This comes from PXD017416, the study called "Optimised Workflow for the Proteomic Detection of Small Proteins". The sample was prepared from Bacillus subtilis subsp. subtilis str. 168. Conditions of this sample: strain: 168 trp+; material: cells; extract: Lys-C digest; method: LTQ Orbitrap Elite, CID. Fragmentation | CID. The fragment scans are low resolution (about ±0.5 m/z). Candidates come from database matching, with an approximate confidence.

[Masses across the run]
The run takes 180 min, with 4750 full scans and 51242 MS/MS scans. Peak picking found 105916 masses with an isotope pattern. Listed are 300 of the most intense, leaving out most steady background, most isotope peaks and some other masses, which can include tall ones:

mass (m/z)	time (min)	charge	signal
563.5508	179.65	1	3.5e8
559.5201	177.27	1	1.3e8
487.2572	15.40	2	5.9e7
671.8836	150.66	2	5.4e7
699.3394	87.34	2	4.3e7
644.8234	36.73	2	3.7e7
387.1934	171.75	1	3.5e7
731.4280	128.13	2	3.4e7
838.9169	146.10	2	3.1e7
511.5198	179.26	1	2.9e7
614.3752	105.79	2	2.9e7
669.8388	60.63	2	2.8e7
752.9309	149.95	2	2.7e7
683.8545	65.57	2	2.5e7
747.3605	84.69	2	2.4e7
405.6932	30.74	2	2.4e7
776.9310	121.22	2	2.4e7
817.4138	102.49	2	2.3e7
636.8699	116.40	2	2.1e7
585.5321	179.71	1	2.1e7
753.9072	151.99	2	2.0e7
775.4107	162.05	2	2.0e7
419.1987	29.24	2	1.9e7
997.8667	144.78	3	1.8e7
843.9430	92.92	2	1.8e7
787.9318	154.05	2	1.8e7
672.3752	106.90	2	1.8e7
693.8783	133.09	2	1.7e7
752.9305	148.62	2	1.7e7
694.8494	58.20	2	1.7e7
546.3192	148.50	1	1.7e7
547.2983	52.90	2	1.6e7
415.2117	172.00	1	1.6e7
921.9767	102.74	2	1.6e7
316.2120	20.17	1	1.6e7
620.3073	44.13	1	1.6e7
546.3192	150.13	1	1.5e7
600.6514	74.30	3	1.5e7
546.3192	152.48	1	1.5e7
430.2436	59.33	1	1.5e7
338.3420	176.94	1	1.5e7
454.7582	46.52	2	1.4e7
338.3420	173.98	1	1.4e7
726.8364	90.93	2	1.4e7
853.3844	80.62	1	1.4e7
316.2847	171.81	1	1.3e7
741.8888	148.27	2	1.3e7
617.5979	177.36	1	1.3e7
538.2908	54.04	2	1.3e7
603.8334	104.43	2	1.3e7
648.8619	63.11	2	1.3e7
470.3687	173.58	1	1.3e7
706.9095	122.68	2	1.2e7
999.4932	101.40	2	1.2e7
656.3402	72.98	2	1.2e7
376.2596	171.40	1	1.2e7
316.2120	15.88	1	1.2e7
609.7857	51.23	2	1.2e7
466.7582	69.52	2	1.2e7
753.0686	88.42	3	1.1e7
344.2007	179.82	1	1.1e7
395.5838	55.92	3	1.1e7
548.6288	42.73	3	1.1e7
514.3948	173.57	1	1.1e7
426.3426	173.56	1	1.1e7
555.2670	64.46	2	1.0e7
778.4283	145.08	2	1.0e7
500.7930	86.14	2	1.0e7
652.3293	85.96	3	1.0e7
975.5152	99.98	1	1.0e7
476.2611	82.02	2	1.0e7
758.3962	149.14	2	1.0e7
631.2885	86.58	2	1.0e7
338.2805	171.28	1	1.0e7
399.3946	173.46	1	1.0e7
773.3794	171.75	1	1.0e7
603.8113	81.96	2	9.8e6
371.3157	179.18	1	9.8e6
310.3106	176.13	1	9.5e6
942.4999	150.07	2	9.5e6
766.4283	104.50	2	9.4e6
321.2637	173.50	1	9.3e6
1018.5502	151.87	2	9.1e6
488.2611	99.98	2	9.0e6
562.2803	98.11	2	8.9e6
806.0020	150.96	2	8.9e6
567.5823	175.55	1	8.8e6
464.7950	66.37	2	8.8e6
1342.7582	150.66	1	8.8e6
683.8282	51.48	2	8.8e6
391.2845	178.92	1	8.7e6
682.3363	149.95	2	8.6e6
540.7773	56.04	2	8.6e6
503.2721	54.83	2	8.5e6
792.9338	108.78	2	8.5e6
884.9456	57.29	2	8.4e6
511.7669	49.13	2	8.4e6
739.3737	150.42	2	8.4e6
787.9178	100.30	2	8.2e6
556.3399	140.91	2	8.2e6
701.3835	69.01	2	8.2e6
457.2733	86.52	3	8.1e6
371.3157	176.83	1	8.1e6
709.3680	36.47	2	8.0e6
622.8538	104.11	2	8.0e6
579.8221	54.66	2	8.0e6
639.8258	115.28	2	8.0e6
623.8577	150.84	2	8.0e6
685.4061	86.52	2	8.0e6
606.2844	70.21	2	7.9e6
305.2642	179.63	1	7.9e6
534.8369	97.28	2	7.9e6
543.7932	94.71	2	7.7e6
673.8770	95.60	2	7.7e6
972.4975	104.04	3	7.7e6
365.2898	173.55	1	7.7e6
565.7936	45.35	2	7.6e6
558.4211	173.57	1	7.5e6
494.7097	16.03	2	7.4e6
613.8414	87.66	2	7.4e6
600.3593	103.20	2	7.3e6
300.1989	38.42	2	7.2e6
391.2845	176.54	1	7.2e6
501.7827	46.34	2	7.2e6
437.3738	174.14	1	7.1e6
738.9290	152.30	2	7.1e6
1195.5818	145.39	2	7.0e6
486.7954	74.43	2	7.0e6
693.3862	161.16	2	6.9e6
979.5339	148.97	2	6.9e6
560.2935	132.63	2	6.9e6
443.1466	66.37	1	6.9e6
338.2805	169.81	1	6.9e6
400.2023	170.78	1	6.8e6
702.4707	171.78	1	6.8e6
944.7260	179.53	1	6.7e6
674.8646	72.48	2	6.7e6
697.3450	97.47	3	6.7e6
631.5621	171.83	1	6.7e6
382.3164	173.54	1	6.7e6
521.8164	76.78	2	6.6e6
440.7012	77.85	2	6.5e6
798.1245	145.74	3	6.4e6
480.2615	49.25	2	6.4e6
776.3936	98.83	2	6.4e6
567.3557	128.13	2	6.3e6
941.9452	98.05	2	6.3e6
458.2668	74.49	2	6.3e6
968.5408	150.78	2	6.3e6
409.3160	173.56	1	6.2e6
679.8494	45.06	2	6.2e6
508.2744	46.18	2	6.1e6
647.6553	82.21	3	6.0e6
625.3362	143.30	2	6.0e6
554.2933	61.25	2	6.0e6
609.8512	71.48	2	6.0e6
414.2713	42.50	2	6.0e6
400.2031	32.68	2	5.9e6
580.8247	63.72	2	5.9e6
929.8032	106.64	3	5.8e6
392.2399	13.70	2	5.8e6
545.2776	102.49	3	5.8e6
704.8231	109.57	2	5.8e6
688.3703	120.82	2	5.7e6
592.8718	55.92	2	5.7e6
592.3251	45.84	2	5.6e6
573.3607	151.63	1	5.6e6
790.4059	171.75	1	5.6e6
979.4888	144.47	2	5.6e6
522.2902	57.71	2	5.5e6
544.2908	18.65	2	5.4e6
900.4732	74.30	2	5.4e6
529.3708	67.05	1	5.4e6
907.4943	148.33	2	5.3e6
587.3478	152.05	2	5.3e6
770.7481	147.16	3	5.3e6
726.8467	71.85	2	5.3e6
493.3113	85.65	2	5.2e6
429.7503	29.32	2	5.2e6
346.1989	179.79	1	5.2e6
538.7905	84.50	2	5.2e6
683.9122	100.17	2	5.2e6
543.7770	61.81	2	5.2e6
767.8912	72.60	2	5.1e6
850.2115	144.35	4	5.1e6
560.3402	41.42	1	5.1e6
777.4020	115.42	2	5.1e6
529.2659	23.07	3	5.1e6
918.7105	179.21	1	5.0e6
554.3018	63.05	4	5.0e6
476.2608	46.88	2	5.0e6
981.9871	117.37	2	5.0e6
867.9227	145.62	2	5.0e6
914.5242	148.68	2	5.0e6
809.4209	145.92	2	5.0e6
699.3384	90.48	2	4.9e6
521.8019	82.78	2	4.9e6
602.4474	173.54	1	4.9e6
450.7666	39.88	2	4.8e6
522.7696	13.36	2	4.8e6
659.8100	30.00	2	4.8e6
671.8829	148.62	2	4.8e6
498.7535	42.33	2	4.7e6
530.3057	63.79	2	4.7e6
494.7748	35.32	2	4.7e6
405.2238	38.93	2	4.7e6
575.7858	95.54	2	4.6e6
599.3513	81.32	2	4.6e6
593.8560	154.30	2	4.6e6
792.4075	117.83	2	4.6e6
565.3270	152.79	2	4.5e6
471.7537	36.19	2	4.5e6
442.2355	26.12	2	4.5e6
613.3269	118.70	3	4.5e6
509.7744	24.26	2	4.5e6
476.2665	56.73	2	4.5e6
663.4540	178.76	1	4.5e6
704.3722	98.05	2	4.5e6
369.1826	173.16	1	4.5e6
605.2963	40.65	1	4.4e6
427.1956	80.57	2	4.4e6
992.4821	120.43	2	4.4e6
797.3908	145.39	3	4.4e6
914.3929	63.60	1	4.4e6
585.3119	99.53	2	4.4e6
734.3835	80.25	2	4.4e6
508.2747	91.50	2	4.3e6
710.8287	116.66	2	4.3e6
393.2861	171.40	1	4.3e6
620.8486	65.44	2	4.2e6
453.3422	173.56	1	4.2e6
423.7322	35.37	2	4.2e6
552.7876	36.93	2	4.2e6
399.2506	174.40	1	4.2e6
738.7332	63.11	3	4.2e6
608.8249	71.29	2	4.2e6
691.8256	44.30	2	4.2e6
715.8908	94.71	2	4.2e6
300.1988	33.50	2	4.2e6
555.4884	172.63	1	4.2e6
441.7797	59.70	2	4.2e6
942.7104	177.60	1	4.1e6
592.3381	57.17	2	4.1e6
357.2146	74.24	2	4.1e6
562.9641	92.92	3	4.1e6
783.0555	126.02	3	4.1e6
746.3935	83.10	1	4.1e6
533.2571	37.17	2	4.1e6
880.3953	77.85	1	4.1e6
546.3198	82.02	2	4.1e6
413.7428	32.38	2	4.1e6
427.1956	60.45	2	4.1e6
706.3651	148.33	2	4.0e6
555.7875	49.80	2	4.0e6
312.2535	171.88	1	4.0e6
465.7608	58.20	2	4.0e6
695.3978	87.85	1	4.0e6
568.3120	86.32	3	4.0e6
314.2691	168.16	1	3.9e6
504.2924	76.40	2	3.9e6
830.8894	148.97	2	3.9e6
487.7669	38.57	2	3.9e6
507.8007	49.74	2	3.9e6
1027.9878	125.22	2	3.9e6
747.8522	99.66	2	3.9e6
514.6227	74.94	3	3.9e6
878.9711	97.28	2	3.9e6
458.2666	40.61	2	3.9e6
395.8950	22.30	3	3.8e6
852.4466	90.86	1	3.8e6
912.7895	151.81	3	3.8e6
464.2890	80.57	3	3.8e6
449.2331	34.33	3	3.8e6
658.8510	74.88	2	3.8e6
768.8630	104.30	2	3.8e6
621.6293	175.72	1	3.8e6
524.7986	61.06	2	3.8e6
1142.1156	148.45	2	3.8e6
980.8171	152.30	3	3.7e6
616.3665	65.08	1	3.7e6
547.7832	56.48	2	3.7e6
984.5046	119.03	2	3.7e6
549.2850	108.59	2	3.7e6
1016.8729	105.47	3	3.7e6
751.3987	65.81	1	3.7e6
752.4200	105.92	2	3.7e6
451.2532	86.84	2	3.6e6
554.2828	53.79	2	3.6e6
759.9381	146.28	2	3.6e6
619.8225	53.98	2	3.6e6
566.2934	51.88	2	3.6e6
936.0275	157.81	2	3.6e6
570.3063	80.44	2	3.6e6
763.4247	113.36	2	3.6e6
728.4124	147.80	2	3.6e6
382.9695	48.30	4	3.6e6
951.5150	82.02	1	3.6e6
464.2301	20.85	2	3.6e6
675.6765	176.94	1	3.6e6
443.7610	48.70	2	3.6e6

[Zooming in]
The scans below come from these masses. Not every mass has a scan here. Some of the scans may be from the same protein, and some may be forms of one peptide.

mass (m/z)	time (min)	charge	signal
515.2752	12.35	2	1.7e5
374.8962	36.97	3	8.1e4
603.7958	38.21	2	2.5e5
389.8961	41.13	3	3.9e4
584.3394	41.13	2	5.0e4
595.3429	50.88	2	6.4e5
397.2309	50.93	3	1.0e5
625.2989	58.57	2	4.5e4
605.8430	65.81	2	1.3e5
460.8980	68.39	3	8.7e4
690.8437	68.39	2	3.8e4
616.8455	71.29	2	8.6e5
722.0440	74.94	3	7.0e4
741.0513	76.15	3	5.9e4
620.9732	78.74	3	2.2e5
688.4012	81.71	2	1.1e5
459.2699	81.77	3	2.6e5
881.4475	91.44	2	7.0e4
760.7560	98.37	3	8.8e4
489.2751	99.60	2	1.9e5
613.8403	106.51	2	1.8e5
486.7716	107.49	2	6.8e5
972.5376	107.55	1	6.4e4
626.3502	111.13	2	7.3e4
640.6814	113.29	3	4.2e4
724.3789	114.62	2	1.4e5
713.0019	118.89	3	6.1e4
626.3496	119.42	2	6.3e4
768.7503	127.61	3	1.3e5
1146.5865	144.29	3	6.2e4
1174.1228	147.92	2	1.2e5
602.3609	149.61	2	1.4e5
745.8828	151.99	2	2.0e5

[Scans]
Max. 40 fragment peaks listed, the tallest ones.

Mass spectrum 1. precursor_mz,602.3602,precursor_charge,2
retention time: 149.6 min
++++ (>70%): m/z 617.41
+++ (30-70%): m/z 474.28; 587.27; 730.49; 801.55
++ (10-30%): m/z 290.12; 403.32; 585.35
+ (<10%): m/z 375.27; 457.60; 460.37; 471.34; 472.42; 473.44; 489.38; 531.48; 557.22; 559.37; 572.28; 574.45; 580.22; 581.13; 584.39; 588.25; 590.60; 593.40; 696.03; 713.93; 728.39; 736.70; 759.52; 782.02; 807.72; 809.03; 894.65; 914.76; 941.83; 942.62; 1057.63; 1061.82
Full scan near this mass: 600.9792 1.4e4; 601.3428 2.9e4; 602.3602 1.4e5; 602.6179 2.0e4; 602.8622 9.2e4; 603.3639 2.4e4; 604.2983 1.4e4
Proposed peptide: [+43.0058]-VFIALPPLYK
Estimated confidence: very likely
From: DNA topoisomerase 4 subunit B (parE, Q59192)
Peak assignments:
- 617.41: y5
- 587.27: b5
- 474.28: b4
- 730.49: y6
- 801.55: y7
- 403.32: b3
- 290.12: b2
- 914.76: y8
- 588.25: b5 iso1
- 531.48: y9++
- 559.37: a5
- 1057.63: b9
- 1061.82: y9
- 593.40: precursor-H2O++
- 375.27: a3
- 894.65: b8

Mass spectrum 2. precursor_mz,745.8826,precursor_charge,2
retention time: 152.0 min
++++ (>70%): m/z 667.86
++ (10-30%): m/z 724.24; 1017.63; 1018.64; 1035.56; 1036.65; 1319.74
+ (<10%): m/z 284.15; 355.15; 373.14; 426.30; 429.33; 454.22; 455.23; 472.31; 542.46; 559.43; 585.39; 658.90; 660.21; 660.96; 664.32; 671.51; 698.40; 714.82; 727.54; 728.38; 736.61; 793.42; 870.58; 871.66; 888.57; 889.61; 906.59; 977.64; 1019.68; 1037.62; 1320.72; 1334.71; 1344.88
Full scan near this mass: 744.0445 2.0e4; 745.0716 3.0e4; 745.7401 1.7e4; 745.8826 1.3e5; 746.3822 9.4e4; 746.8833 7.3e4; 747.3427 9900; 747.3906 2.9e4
Proposed peptide: [+43.0058]-IPFLAIEDC[+57.0215]IEK
Estimated confidence: very likely
From: 1-deoxy-D-xylulose 5-phosphate reductoisomerase (dxr, O31753)
Peak assignments:
- 667.86: y11++
- 793.42: y6
- 977.64: y8
- 906.59: y7
- 664.32: y5
- 888.57: y7-H2O
- 698.40: b6
- 1334.71: y11
- 585.39: b5
- 1344.88: b11
- 373.14: a3

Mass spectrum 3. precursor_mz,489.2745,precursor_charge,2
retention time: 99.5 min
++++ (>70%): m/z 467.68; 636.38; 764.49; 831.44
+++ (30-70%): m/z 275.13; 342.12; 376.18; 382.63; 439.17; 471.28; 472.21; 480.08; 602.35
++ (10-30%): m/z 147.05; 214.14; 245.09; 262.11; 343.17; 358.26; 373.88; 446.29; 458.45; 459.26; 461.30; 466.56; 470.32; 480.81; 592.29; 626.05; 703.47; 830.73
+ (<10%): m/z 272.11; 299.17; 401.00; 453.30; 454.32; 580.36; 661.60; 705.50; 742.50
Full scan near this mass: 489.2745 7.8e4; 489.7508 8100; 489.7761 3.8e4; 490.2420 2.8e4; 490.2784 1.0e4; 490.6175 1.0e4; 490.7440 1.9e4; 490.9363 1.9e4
Proposed peptide: [+43.0058]-GIQFITGAK
Estimated confidence: very likely
From: Dihydrolipoyl dehydrogenase (bfmBC, P54533)
Peak assignments:
- 636.38: y6
- 764.49: y7
- 831.44: b8
- 376.18: y4
- 471.28: b4-H2O
- 480.08: precursor-H2O++
- 275.13: y3
- 382.63: y7++
- 439.17: y8++
- 342.12: b3
- 602.35: b5
- 214.14: b2
- 703.47: b6
- 358.26: y4-H2O
- 245.09: y5++
- 461.30: a4
- 373.88: y7-H2O++
- 147.05: y1
- 742.50: b7-H2O

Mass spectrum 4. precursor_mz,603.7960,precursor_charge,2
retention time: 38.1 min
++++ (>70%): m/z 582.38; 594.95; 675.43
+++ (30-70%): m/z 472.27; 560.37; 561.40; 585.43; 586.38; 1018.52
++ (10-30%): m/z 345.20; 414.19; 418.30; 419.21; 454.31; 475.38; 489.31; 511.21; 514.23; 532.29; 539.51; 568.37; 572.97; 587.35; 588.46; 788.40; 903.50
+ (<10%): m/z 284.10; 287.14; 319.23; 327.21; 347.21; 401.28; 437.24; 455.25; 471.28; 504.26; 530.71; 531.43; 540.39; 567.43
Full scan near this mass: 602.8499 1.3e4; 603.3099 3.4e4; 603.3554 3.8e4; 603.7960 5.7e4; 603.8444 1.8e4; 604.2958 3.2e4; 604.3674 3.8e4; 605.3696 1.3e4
Proposed peptide: TSDDISIQAEK
Estimated confidence: near certain
From: Dihydrolipoyl dehydrogenase (bfmBC, P54533)
Peak assignments:
- 594.95: precursor-H2O++
- 675.43: y6
- 1018.52: y9
- 419.21: b4
- 532.29: b5
- 788.40: y7
- 475.38: y4
- 588.46: y5
- 514.23: b5-H2O
- 903.50: y8
- 504.26: a5
- 347.21: y3
- 401.28: b4-H2O
- 287.14: b3-NH3

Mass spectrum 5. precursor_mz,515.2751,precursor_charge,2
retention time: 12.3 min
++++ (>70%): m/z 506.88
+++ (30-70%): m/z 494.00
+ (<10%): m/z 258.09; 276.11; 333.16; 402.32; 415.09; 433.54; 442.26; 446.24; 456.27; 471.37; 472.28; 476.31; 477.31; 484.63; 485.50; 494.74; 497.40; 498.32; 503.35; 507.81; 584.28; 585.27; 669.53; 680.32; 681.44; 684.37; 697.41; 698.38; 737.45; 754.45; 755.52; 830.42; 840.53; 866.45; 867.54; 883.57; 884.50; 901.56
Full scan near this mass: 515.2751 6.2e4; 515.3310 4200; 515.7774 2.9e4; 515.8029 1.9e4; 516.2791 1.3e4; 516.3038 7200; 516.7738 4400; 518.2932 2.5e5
Proposed peptide: [+43.0058]-RQQQLGEK
Estimated confidence: very likely
From: Cytidylate kinase (cmk, P38493)
Peak assignments:
- 883.57: b7
- 697.41: b5
- 333.16: y3
- 584.28: b4
- 754.45: b6
- 884.50: b7 iso1
- 866.45: b7-NH3
- 442.26: b7++
- 446.24: y4
- 680.32: b5-NH3
- 698.38: b5 iso1
- 755.52: b6 iso1
- 585.27: b4 iso1
- 867.54: b7-NH3 iso1
- 681.44: b5-NH3 iso1

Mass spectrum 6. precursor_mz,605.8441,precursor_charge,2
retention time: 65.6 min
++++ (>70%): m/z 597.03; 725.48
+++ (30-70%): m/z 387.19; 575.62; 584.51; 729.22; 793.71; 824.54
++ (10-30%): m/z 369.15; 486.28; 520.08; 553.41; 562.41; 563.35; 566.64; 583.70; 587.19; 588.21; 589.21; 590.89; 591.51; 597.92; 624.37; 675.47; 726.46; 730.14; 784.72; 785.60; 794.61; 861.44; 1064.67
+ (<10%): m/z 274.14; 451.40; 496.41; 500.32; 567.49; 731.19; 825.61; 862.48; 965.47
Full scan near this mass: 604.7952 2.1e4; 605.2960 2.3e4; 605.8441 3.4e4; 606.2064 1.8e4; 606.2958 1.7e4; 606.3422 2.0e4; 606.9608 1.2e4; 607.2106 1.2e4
Proposed peptide: [+43.0058]-ETLVTAGHIVK
Estimated confidence: likely
From: 1-deoxy-D-xylulose 5-phosphate reductoisomerase (dxr, O31753), if the peptide is right
Peak assignments:
- 597.03: precursor-H2O++
- 725.48: y7
- 824.54: y8
- 387.19: b3
- 520.08: y10++
- 553.41: y5
- 624.37: y6
- 587.19: b5
- 369.15: b3-H2O
- 486.28: b4
- 1064.67: b10
- 726.46: y7 iso1
- 965.47: b9
- 274.14: b2
- 825.61: y8 iso1
- 496.41: y4

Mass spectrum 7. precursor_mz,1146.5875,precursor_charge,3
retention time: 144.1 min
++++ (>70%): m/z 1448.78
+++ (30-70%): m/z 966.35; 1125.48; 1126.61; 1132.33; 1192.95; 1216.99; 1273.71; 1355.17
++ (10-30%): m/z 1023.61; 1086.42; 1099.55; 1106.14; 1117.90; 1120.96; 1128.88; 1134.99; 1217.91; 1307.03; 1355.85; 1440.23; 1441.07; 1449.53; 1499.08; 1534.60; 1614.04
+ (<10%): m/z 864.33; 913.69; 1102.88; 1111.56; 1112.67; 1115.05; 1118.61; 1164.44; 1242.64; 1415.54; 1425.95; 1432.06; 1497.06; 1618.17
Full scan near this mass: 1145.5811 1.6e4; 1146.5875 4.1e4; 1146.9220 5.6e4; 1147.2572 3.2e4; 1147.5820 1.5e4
Proposed peptide: [+43.0058]-VLDATPWEVGQTIHPHPTLSEAIGEAALAADGK
Estimated confidence: long shot
From: Dihydrolipoyl dehydrogenase (bfmBC, P54533), if the peptide is right
Peak assignments:
- 1192.95: y24++
- 1499.08: y29++
- 1307.03: y26++
- 1086.42: y12
- 1534.60: y30++
- 1111.56: b10
- 1164.44: y23++
- 1242.64: y25++
- 1618.17: b31++
- 1415.54: y15

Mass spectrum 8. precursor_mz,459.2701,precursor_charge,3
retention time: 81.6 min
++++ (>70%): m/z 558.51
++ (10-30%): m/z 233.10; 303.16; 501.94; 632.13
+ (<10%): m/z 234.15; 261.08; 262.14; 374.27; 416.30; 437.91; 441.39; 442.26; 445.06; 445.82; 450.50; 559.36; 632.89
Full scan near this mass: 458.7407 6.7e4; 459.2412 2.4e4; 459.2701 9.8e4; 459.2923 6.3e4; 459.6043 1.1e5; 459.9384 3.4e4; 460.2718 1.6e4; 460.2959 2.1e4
Proposed peptide: IFLLASVEERAK
Estimated confidence: very likely
From: Cytidylate kinase (cmk, P38493)
Peak assignments:
- 558.51: y10++ or b5
- 632.13: y11++ or y5
- 501.94: y9++ or b9++
- 233.10: a2
- 261.08: b2
- 445.06: y8++

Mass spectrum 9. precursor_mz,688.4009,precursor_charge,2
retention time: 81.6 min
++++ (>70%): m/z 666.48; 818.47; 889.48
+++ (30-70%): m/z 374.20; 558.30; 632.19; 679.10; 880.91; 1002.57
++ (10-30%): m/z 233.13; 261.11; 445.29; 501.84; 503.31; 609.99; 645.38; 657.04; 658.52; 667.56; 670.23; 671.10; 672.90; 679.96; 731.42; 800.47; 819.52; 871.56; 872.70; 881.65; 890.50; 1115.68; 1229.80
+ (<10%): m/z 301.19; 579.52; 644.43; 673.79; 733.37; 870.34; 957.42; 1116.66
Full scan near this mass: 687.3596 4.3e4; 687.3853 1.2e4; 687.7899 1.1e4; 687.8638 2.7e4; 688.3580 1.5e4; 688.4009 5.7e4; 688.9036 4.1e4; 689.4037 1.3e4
Proposed peptide: IFLLASVEERAK
Estimated confidence: near certain
From: Cytidylate kinase (cmk, P38493)
Peak assignments:
- 889.48: y8
- 818.47: y7
- 679.10: precursor-H2O++
- 632.19: y5 or y11++
- 1002.57: y9
- 558.30: b5 or y10++
- 374.20: b3 or y3
- 1115.68: y10
- 261.11: b2
- 731.42: y6
- 501.84: y9++
- 890.50: y8 iso1
- 503.31: y4
- 445.29: y8++
- 233.13: a2
- 871.56: y8-H2O
- 645.38: b6
- 819.52: y7 iso1
- 800.47: y7-H2O
- 1229.80: b11
- 1116.66: y10 iso1

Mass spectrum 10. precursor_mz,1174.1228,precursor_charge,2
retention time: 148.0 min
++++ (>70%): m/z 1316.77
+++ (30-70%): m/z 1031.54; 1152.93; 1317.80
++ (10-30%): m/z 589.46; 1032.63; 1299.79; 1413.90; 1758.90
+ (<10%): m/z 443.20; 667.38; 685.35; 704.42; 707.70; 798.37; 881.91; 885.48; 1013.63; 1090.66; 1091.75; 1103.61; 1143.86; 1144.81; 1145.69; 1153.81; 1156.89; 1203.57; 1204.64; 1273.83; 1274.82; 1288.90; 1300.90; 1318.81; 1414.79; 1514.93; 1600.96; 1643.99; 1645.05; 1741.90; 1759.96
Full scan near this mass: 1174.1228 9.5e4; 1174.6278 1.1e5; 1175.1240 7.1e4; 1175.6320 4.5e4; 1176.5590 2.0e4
Proposed peptide: [+43.0058]-VTVIEYADRILPTEDLEISK
Estimated confidence: long shot
From: Dihydrolipoyl dehydrogenase (bfmBC, P54533), if the peptide is right
Peak assignments:
- 1316.77: b11
- 1031.54: y9
- 1317.80: b11 iso1
- 1413.90: y12
- 1299.79: b11-NH3
- 1032.63: y9 iso1
- 1758.90: b15
- 589.46: y5
- 1759.96: b15 iso1
- 1300.90: b11-NH3 iso1
- 1203.57: b10
- 1414.79: y12 iso1
- 1090.66: b9
- 1643.99: b14
- 1013.63: y9-H2O
- 704.42: y6
- 1741.90: b15-NH3
- 1204.64: b10 iso1
- 1514.93: b13
- 1091.75: b9 iso1
- 1645.05: b14 iso1
- 881.91: y15++

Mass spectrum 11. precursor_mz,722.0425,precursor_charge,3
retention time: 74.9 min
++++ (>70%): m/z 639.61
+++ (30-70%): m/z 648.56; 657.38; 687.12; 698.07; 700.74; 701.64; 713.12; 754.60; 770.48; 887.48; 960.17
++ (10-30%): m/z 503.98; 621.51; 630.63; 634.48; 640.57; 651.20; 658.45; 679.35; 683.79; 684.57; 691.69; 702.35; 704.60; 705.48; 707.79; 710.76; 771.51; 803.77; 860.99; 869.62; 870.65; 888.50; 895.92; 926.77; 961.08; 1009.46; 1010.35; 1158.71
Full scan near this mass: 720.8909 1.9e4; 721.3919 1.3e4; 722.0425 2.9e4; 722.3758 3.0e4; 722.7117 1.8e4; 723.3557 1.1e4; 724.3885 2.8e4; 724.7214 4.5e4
Proposed peptide: GGVVMDGRDIGTHVLPNAEVK
Estimated confidence: near certain
From: Cytidylate kinase (cmk, P38493)
Peak assignments:
- 639.61: y12++
- 887.48: b9
- 960.17: b19++
- 698.07: b14++
- 648.56: b13++
- 770.48: y7
- 657.38: y6
- 754.60: b15++
- 926.77: y17++
- 888.50: b9 iso1
- 869.62: y8
- 658.45: y6 iso1
- 1009.46: b20++
- 771.51: y7 iso1
- 870.65: y8 iso1
- 895.92: b18++
- 1158.71: b12
- 803.77: y15++
- 860.99: y16++
- 651.20: y18+++

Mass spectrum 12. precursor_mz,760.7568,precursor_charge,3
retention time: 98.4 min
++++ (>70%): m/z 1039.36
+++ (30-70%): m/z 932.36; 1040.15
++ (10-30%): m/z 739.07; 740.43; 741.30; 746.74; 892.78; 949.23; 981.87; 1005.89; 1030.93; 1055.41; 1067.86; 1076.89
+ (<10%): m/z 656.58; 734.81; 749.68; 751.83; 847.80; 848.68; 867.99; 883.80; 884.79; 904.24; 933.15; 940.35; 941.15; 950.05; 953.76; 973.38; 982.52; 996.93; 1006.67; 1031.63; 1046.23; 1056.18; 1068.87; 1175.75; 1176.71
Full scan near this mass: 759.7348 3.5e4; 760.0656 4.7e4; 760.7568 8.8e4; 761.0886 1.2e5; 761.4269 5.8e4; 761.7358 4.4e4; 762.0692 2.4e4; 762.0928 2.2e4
Proposed peptide: [+43.0058]-QVIIATGSRPRMLPGLEVDGK
Estimated confidence: likely
From: Dihydrolipoyl dehydrogenase (bfmBC, P54533), if the peptide is right
Peak assignments:
- 1039.36: b19++
- 932.36: b17++
- 949.23: y18++
- 1055.41: y20++
- 1005.89: y19++
- 1067.86: b20++
- 892.78: y17++
- 981.87: b18++
- 656.58: y12++

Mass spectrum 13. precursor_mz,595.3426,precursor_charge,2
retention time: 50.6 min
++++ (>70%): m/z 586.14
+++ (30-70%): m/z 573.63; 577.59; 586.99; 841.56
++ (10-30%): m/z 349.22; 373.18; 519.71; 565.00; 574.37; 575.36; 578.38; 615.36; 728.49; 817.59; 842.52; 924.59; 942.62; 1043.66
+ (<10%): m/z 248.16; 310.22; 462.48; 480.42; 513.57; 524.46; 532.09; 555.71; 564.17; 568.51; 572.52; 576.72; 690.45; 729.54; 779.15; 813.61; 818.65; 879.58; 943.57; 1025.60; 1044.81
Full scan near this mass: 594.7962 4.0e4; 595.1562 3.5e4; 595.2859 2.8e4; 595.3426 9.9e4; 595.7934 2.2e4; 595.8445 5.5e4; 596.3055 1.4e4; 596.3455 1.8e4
Proposed peptide: RTDIELITTK
Estimated confidence: near certain
From: Cytidylate kinase (cmk, P38493)
Peak assignments:
- 586.14: precursor-H2O++
- 841.56: b7
- 728.49: b6
- 942.62: b8
- 349.22: y3
- 615.36: b5
- 1043.66: b9
- 373.18: b3
- 817.59: y7
- 842.52: b7 iso1
- 575.36: y5
- 924.59: b8-H2O
- 248.16: y2
- 462.48: y4
- 943.57: b8 iso1
- 813.61: a7
- 729.54: b6 iso1
- 818.65: y7 iso1
- 1025.60: b9-H2O
- 1044.81: b9 iso1

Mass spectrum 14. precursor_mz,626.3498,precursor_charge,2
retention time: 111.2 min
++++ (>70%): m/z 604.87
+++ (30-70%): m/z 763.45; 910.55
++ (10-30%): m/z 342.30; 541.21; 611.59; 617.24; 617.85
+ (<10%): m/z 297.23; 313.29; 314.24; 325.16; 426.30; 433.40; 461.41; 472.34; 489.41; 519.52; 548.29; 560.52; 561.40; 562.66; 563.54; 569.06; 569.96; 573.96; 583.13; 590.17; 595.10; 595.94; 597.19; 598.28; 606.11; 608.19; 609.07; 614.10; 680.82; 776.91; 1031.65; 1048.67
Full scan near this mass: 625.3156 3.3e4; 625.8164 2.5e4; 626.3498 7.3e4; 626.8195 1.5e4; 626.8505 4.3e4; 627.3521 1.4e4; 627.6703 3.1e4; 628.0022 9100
Proposed peptide: IGK[+43.0058]FPFMAIGK
Estimated confidence: likely
Close rivals: [+43.0058]-IGKFPFMAIGK - long shot
These differ only in where the modification sits.
From: Dihydrolipoyl dehydrogenase (bfmBC, P54533)
Peak assignments for the first candidate:
- 763.45: y7
- 910.55: y8
- 617.24: precursor-H2O++
- 541.21: y9++
- 342.30: b3
- 325.16: b3-NH3
- 461.41: a4
- 489.41: b4
- 1048.67: b9
- 314.24: a3
- 472.34: b4-NH3
- 1031.65: b9-NH3

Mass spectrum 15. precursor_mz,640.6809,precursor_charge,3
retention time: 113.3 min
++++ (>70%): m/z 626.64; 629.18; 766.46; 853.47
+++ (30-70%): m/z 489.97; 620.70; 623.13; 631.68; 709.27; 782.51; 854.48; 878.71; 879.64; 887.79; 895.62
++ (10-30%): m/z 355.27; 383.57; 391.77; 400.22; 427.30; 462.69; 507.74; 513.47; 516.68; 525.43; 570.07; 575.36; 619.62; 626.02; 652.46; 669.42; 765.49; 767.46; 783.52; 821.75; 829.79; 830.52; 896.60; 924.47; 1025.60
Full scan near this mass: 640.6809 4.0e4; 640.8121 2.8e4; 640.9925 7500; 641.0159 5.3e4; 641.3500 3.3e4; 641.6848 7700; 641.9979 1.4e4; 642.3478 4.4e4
Proposed peptide: [+43.0058]-NIERLIITASGGSFRDK
Estimated confidence: very likely
From: 1-deoxy-D-xylulose 5-phosphate reductoisomerase (dxr, O31753)
Peak assignments:
- 626.64: y12++
- 766.46: y7
- 853.47: y8
- 782.51: b6
- 887.79: b16++
- 709.27: y6
- 489.97: b8-H2O++
- 854.48: y8 iso1
- 895.62: b7
- 513.47: y10++
- 525.43: b9-H2O++
- 427.30: y8++
- 767.46: y7 iso1
- 765.49: b6-NH3
- 626.02: b12-H2O++
- 669.42: b5
- 783.52: b6 iso1
- 1025.60: y10
- 462.69: y9++
- 924.47: y9
- 570.07: y11++
- 652.46: y5
- 355.27: y6++
- 391.77: b6++
- 507.74: y14+++
- 400.22: b3

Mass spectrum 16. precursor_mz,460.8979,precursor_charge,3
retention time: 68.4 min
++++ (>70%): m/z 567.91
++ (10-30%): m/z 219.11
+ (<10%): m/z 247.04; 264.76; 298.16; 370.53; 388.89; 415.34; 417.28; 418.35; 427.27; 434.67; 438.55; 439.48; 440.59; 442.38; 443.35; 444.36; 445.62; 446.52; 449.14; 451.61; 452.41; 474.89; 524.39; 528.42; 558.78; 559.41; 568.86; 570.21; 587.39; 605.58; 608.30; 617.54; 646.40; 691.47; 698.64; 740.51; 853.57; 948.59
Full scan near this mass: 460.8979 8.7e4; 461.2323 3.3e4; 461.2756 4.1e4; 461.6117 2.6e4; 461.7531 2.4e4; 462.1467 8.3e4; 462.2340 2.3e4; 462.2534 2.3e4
Proposed peptide: FVSVGDLDTYHK
Estimated confidence: near certain
From: 1-deoxy-D-xylulose 5-phosphate reductoisomerase (dxr, O31753)
Peak assignments:
- 567.91: y10++
- 219.11: a2
- 247.04: b2
- 474.89: y8++
- 558.78: y10-H2O++
- 617.54: y11++
- 388.89: y6++
- 446.52: y7++
- 608.30: y11-H2O++

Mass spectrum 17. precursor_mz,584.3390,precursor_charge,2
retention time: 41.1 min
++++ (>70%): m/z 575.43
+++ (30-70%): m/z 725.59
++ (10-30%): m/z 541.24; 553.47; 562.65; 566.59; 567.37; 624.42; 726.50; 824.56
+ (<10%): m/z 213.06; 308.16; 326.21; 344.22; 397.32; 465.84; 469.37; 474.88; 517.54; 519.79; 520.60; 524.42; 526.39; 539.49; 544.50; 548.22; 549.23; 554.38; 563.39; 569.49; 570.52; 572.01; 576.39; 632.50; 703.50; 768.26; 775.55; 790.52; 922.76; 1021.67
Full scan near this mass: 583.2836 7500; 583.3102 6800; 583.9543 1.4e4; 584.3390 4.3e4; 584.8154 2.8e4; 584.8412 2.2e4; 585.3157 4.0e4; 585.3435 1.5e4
Proposed peptide: ETLVTAGHIVK
Estimated confidence: near certain
From: 1-deoxy-D-xylulose 5-phosphate reductoisomerase (dxr, O31753)
Peak assignments:
- 575.43: precursor-H2O++
- 725.59: y7
- 553.47: y5
- 726.50: y7 iso1
- 824.56: y8
- 624.42: y6
- 469.37: y9++
- 554.38: y5 iso1
- 544.50: b5
- 326.21: b3-H2O
- 922.76: b9
- 526.39: b5-H2O
- 213.06: b2-H2O
- 344.22: b3

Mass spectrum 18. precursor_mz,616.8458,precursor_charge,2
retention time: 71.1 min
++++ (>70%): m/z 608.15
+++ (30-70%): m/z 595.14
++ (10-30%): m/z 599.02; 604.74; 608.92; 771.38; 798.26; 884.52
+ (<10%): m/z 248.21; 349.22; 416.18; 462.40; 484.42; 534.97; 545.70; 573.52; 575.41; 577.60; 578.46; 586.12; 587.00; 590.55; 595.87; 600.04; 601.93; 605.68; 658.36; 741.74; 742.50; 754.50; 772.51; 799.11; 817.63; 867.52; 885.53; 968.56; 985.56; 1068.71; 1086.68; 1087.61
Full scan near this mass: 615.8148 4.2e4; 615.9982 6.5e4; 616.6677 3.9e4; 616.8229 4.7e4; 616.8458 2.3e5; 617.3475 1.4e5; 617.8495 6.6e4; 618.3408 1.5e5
Compared with scan 13, this peptide measures about 43.01 Da heavier. The peaks in common include scan 13's y2, y3, y4, y5 and y7. Shifted by that mass: scan 13's b3 to 416.18, b5 to 658.36, b6 to 771.38, b7 to 884.52, b8 to 985.56.
Proposed peptide: [+43.0058]-RTDIELITTK
Estimated confidence: likely
From: Cytidylate kinase (cmk, P38493), if the peptide is right
Peak assignments:
- 608.15: precursor-H2O++
- 884.52: b7
- 771.38: b6
- 817.63: y7
- 658.36: b5
- 349.22: y3
- 985.56: b8
- 575.41: y5
- 1086.68: b9
- 867.52: b7-NH3
- 416.18: b3
- 462.40: y4
- 248.21: y2
- 1087.61: b9 iso1
- 1068.71: b9-H2O
- 772.51: b6 iso1
- 885.53: b7 iso1
- 754.50: b6-NH3
- 968.56: b8-NH3

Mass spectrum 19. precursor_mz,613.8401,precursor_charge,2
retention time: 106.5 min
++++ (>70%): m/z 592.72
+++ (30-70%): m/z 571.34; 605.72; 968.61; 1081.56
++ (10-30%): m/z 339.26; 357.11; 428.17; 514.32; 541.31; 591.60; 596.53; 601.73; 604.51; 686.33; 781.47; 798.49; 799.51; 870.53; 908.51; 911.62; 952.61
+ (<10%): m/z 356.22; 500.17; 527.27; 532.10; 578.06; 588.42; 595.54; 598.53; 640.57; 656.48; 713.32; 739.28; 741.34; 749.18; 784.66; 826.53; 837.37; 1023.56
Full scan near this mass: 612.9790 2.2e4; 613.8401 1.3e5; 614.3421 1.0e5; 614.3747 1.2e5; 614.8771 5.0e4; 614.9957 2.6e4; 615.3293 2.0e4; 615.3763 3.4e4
Proposed peptide: [+43.0058]-LSIAIDGPAAAGK
Estimated confidence: very likely
From: Cytidylate kinase (cmk, P38493)
Peak assignments:
- 605.72: precursor-NH3++
- 571.34: y7
- 428.17: b4
- 686.33: y8
- 541.31: b5
- 357.11: b3
- 870.53: y10
- 339.26: b3-H2O
- 781.47: y9-H2O
- 514.32: y6
- 952.61: b10
- 713.32: b7
- 656.48: b6
- 1023.56: b11

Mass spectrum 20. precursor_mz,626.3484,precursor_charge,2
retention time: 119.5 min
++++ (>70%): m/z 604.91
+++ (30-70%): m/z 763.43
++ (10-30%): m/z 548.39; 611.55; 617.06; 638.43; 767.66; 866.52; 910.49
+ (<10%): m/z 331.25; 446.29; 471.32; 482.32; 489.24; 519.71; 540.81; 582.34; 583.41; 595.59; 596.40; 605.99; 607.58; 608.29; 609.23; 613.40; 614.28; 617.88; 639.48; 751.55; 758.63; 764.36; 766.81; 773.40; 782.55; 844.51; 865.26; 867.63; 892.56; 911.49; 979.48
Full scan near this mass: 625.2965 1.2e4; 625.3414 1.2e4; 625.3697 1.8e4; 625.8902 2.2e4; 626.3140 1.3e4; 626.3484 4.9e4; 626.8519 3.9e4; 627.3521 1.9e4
Proposed peptide: [+43.0058]-IGKFPFMAIGK
Estimated confidence: toss-up
From: Dihydrolipoyl dehydrogenase (bfmBC, P54533), if the peptide is right
Peak assignments:
- 763.43: y7
- 910.49: y8
- 548.39: y10++
- 617.06: precursor-H2O++
- 764.36: y7 iso1
- 489.24: b4
- 471.32: b4-H2O
- 911.49: y8 iso1

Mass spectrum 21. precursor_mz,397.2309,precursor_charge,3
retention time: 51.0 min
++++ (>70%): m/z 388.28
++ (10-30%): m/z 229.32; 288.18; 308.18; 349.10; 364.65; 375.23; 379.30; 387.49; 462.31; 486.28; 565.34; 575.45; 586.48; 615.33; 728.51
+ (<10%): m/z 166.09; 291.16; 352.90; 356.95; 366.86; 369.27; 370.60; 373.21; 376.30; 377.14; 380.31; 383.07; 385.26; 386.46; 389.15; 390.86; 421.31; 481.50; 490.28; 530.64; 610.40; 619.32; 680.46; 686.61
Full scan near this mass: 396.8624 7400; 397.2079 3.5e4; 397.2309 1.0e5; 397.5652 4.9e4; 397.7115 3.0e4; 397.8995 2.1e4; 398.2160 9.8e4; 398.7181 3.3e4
The same neutral mass as scan 13, at another charge and at about the same time. Shared peaks include that scan's b3, b5, b6, y3, y4 and y5.
Proposed peptide: RTDIELITTK
Estimated confidence: near certain
From: Cytidylate kinase (cmk, P38493)
Peak assignments:
- 486.28: b4
- 575.45: y5
- 615.33: b5
- 308.18: b5++
- 462.31: y4
- 349.10: y3
- 364.65: b6++
- 728.51: b6
- 288.18: y5++
- 373.21: b3
- 421.31: b7++
- 352.90: y6++

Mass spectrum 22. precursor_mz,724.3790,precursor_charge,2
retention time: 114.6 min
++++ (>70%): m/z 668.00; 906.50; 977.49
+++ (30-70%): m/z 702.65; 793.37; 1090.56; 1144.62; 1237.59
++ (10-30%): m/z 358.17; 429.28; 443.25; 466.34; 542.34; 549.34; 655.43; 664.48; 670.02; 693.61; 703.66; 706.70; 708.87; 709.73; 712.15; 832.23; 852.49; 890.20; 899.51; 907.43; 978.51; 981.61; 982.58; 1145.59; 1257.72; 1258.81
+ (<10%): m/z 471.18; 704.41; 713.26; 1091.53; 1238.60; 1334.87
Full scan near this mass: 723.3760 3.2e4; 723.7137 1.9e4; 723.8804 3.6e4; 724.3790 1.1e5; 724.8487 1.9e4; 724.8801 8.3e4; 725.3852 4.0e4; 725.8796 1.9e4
Compared with scan 2, this peptide measures about 43.01 Da lighter. Shared peaks include that scan's y6, y7, y8 and y11++. Moved by the same mass: scan 2's b5 to 542.34, b6 to 655.43.
Proposed peptide: IPFLAIEDC[+57.0215]IEK
Estimated confidence: near certain
From: 1-deoxy-D-xylulose 5-phosphate reductoisomerase (dxr, O31753)
Peak assignments:
- 977.49: y8
- 668.00: y11++
- 906.50: y7
- 793.37: y6
- 1090.56: y9
- 1144.62: a10
- 1237.59: y10
- 358.17: b3
- 542.34: b5
- 978.51: y8 iso1
- 899.51: b8
- 549.34: y4
- 655.43: b6
- 907.43: y7 iso1
- 443.25: a4
- 471.18: b4
- 1238.60: y10 iso1
- 1091.53: y9 iso1

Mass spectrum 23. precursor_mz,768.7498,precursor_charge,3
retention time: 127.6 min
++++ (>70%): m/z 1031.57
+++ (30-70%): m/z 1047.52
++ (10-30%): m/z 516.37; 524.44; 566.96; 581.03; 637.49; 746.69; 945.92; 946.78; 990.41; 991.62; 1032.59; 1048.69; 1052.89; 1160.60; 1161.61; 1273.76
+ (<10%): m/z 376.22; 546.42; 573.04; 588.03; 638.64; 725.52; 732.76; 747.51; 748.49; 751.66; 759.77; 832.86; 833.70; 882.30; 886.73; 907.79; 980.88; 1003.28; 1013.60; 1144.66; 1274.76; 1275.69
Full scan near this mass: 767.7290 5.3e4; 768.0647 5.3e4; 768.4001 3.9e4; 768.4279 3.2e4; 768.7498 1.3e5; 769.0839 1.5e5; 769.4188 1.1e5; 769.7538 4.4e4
Proposed peptide: VTVIEYADRILPTEDLEISK
Estimated confidence: very likely
From: Dihydrolipoyl dehydrogenase (bfmBC, P54533)
Peak assignments:
- 1031.57: y9
- 1047.52: b9
- 516.37: y9++
- 1032.59: y9 iso1
- 1160.60: b10
- 637.49: b11++
- 946.78: y16++
- 581.03: b10++
- 524.44: b9++ or b5-H2O
- 1052.89: y18++
- 1273.76: b11
- 1048.69: b9 iso1
- 1161.61: b10 iso1
- 573.04: y10++
- 1013.60: y9-H2O
- 1003.28: y17++
- 882.30: y15++
- 1144.66: y10
- 1274.76: b11 iso1

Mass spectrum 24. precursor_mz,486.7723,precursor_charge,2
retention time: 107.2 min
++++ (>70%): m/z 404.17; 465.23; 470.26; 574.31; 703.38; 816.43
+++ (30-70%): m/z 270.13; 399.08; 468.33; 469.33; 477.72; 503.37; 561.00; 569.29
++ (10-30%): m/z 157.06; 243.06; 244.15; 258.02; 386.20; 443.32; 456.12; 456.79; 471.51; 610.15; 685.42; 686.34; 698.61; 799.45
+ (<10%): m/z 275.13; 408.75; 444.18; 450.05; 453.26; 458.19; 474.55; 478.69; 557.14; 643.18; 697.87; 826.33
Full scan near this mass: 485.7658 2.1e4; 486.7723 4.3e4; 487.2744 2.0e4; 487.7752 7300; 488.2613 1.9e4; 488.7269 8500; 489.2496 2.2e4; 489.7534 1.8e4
Proposed peptide: [+43.0058]-ILEAVEQK
Estimated confidence: very likely
From: Cytidylate kinase (cmk, P38493)
Peak assignments:
- 816.43: y7
- 703.38: y6
- 574.31: y5
- 404.17: y3
- 470.26: b4
- 569.29: b5
- 477.72: precursor-H2O++
- 503.37: y4
- 399.08: b3
- 270.13: b2
- 157.06: b1
- 386.20: y3-H2O
- 799.45: y7-NH3
- 686.34: y6-NH3
- 685.42: y6-H2O
- 408.75: y7++
- 275.13: y2
- 453.26: b4-NH3
- 826.33: b7

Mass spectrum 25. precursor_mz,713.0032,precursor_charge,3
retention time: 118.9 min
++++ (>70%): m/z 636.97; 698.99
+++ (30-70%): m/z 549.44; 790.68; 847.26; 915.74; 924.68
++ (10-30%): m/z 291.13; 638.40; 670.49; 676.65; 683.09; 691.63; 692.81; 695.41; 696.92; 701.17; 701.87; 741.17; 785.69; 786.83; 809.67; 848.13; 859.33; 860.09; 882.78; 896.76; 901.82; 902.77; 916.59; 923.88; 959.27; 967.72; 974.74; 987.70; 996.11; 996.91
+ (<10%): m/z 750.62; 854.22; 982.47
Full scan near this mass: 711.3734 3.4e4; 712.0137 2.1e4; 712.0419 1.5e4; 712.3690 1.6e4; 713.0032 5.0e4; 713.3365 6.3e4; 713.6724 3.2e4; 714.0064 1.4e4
Proposed peptide: [+43.0058]-ADFDRFRC[+57.0215]LQFAFESGK
Estimated confidence: long shot
From: 1-deoxy-D-xylulose 5-phosphate reductoisomerase (dxr, O31753), if the peptide is right
Peak assignments:
- 636.97: y15+++
- 549.44: y13+++
- 996.11: b16++
- 923.88: b14++
- 967.72: b15++
- 859.33: b13++
- 638.40: y6
- 291.13: y3
- 750.62: b11++

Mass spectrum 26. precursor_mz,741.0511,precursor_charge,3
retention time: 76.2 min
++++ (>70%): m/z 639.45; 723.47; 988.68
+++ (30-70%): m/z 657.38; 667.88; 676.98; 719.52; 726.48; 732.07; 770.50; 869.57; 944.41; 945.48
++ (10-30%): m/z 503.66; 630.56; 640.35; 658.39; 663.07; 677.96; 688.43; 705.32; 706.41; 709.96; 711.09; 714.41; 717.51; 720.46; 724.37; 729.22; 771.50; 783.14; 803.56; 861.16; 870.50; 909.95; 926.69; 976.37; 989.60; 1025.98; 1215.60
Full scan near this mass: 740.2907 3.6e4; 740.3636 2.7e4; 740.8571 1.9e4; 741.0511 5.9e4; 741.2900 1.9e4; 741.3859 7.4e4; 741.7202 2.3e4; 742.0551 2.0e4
Against scan 11, the neutral mass is about 57.03 Da heavier. The peaks in common include that scan's y6, y7, y8, y12++, y15++, y16++ and y17++. Moved by the same mass, divided by the ion's charge: scan 11's b9 to 944.41, b12 to 1215.60, b13++ to 676.98, b14++ to 726.48, b15++ to 783.14.
Proposed peptide: [+57.0215]-GGVVMDGRDIGTHVLPNAEVK
Estimated confidence: toss-up
From: Cytidylate kinase (cmk, P38493), if the peptide is right
Peak assignments:
- 639.45: y12++
- 988.68: b19++
- 944.41: b9
- 726.48: b14++
- 676.98: b13++
- 657.38: y6
- 770.50: y7
- 945.48: b9 iso1
- 869.57: y8
- 667.88: b13-H2O++
- 976.37: y18++
- 783.14: b15++
- 926.69: y17++
- 771.50: y7 iso1
- 803.56: y15++
- 861.16: y16++
- 658.39: y6 iso1
- 870.50: y8 iso1
- 630.56: y12-H2O++
- 717.51: b14-H2O++
- 1025.98: y19++
- 1215.60: b12

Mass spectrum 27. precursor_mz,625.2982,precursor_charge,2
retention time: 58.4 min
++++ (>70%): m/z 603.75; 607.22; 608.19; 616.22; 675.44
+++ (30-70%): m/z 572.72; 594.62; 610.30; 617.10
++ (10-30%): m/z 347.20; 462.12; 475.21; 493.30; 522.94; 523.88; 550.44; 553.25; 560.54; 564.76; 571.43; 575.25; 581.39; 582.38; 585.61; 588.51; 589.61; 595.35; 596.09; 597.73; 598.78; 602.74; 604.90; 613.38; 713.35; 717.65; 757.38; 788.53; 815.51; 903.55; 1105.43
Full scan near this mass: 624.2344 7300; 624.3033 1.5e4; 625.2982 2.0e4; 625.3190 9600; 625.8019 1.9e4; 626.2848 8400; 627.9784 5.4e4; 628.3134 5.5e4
Against scan 4, the neutral mass is about 43.00 Da heavier. Shared peaks include scan 4's y4, y5, y6 and y7. Shifted by that mass: that scan's b4 to 462.12, b5 to 575.25.
Proposed peptide: [+43.0058]-TSDDISIQAEK
Estimated confidence: very likely
From: Dihydrolipoyl dehydrogenase (bfmBC, P54533)
Peak assignments:
- 616.22: precursor-H2O++
- 675.44: y6
- 575.25: b5
- 475.21: y4
- 788.53: y7
- 588.51: y5
- 757.38: b7-H2O
- 462.12: b4
- 903.55: y8 or b8
- 553.25: y10++
- 571.43: y5-NH3
- 347.20: b3 or y3
- 1105.43: y10

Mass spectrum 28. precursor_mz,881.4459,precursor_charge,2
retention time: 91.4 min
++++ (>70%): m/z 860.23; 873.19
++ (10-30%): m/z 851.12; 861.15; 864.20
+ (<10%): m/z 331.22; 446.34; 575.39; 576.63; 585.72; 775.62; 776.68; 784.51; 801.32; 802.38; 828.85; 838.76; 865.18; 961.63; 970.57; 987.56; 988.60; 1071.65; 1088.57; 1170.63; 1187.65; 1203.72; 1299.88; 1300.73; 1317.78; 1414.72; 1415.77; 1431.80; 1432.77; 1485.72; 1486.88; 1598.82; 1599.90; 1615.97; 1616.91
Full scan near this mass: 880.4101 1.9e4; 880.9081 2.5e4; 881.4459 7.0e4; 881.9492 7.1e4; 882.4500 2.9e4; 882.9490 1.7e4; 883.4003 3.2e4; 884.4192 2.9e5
Proposed peptide: [+43.0058]-TREELESVTVEDALK
Estimated confidence: very likely
From: 1-deoxy-D-xylulose 5-phosphate reductoisomerase (dxr, O31753)
Peak assignments:
- 775.62: y7
- 801.32: b6
- 961.63: y9
- 1414.72: b12-NH3
- 1415.77: b12-NH3 iso1
- 1598.82: b14-NH3
- 446.34: y4
- 1485.72: b13-NH3
- 970.57: b8-NH3
- 987.56: b8
- 784.51: b6-NH3
- 1615.97: b14
- 1431.80: b12
- 1616.91: b14 iso1
- 1071.65: b9-NH3
- 1432.77: b12 iso1
- 1203.72: y11
- 988.60: b8 iso1
- 1170.63: b10-NH3
- 331.22: y3
- 1486.88: b13-NH3 iso1
- 575.39: y5
- 776.68: y7 iso1
- 1088.57: b9
- 802.38: b6 iso1
- 1187.65: b10

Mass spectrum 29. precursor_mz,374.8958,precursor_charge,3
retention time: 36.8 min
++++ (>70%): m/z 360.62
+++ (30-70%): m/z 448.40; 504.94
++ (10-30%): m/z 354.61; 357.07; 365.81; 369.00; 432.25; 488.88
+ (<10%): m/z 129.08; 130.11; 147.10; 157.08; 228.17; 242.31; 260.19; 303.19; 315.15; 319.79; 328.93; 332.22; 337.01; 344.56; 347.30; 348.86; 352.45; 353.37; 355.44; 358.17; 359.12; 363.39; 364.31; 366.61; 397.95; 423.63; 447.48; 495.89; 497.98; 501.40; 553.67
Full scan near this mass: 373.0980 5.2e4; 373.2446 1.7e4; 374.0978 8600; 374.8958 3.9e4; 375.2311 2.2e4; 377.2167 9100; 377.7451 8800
Proposed peptide: [+43.0058]-ALTRHQLLK
Estimated confidence: very likely
From: 1-deoxy-D-xylulose 5-phosphate reductoisomerase (dxr, O31753)
Peak assignments:
- 504.94: y8++
- 448.40: y7++
- 432.25: b7++
- 488.88: b8++
- 369.00: precursor-H2O+++
- 260.19: y2
- 228.17: b2
- 147.10: y1
- 501.40: y4

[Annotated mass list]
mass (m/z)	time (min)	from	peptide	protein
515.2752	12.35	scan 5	[+43.0058]-RQQQLGEK	cmk
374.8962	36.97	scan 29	[+43.0058]-ALTRHQLLK	dxr
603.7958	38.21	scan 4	TSDDISIQAEK	bfmBC
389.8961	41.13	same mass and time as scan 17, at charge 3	ETLVTAGHIVK	dxr
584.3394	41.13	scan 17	ETLVTAGHIVK	dxr
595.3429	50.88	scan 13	RTDIELITTK	cmk
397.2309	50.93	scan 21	RTDIELITTK	cmk
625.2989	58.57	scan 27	[+43.0058]-TSDDISIQAEK	bfmBC
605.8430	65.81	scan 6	[+43.0058]-ETLVTAGHIVK (uncertain)	dxr, if the peptide is right
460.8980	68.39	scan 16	FVSVGDLDTYHK	dxr
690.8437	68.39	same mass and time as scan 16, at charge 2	FVSVGDLDTYHK	dxr
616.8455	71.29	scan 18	[+43.0058]-RTDIELITTK (uncertain)	cmk, if the peptide is right
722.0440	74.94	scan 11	GGVVMDGRDIGTHVLPNAEVK	cmk
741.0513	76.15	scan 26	[+57.0215]-GGVVMDGRDIGTHVLPNAEVK (uncertain)	cmk, if the peptide is right
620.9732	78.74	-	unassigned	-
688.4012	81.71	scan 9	IFLLASVEERAK	cmk
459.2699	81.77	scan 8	IFLLASVEERAK	cmk
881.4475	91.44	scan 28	[+43.0058]-TREELESVTVEDALK	dxr
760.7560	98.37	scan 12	[+43.0058]-QVIIATGSRPRMLPGLEVDGK (uncertain)	bfmBC, if the peptide is right
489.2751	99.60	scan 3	[+43.0058]-GIQFITGAK	bfmBC
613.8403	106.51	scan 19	[+43.0058]-LSIAIDGPAAAGK	cmk
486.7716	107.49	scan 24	[+43.0058]-ILEAVEQK	cmk
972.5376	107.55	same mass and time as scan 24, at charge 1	[+43.0058]-ILEAVEQK	cmk
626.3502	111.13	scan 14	IGK[+43.0058]FPFMAIGK (site uncertain)	bfmBC
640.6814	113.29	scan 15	[+43.0058]-NIERLIITASGGSFRDK	dxr
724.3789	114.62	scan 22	IPFLAIEDC[+57.0215]IEK	dxr
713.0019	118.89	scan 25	[+43.0058]-ADFDRFRC[+57.0215]LQFAFESGK (only a guess)	dxr, if the peptide is right
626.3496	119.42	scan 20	[+43.0058]-IGKFPFMAIGK (only a guess)	bfmBC, if the peptide is right
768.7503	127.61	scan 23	VTVIEYADRILPTEDLEISK	bfmBC
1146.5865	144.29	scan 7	[+43.0058]-VLDATPWEVGQTIHPHPTLSEAIGEAALAADGK (only a guess)	bfmBC, if the peptide is right
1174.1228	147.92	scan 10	[+43.0058]-VTVIEYADRILPTEDLEISK (only a guess)	bfmBC, if the peptide is right
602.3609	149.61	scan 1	[+43.0058]-VFIALPPLYK	parE
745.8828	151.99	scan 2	[+43.0058]-IPFLAIEDC[+57.0215]IEK	dxr

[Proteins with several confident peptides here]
- Scans 2, 15, 16, 17, 22, 28 and 29: 6 peptides of 1-deoxy-D-xylulose 5-phosphate reductoisomerase (dxr, O31753). These scans cover residues 53-64, 124-134, 165-196 and 340-360 of its 383 residues. Scans 6 and 25 may belong here too.
- Scans 3, 4, 14, 23 and 27: 4 peptides of Dihydrolipoyl dehydrogenase (bfmBC, P54533). These scans cover residues 207-226, 236-244, 253-263 and 384-394 of its 474 residues. Scans 7, 10, 12 and 20 may belong here too.
- Scans 5, 8, 9, 11, 13, 19, 21 and 24: 6 peptides of Cytidylate kinase (cmk, P38493). These scans cover residues 5-17, 65-74, 115-155 and 215-222 of its 224 residues. Scans 18 and 26 may belong here too.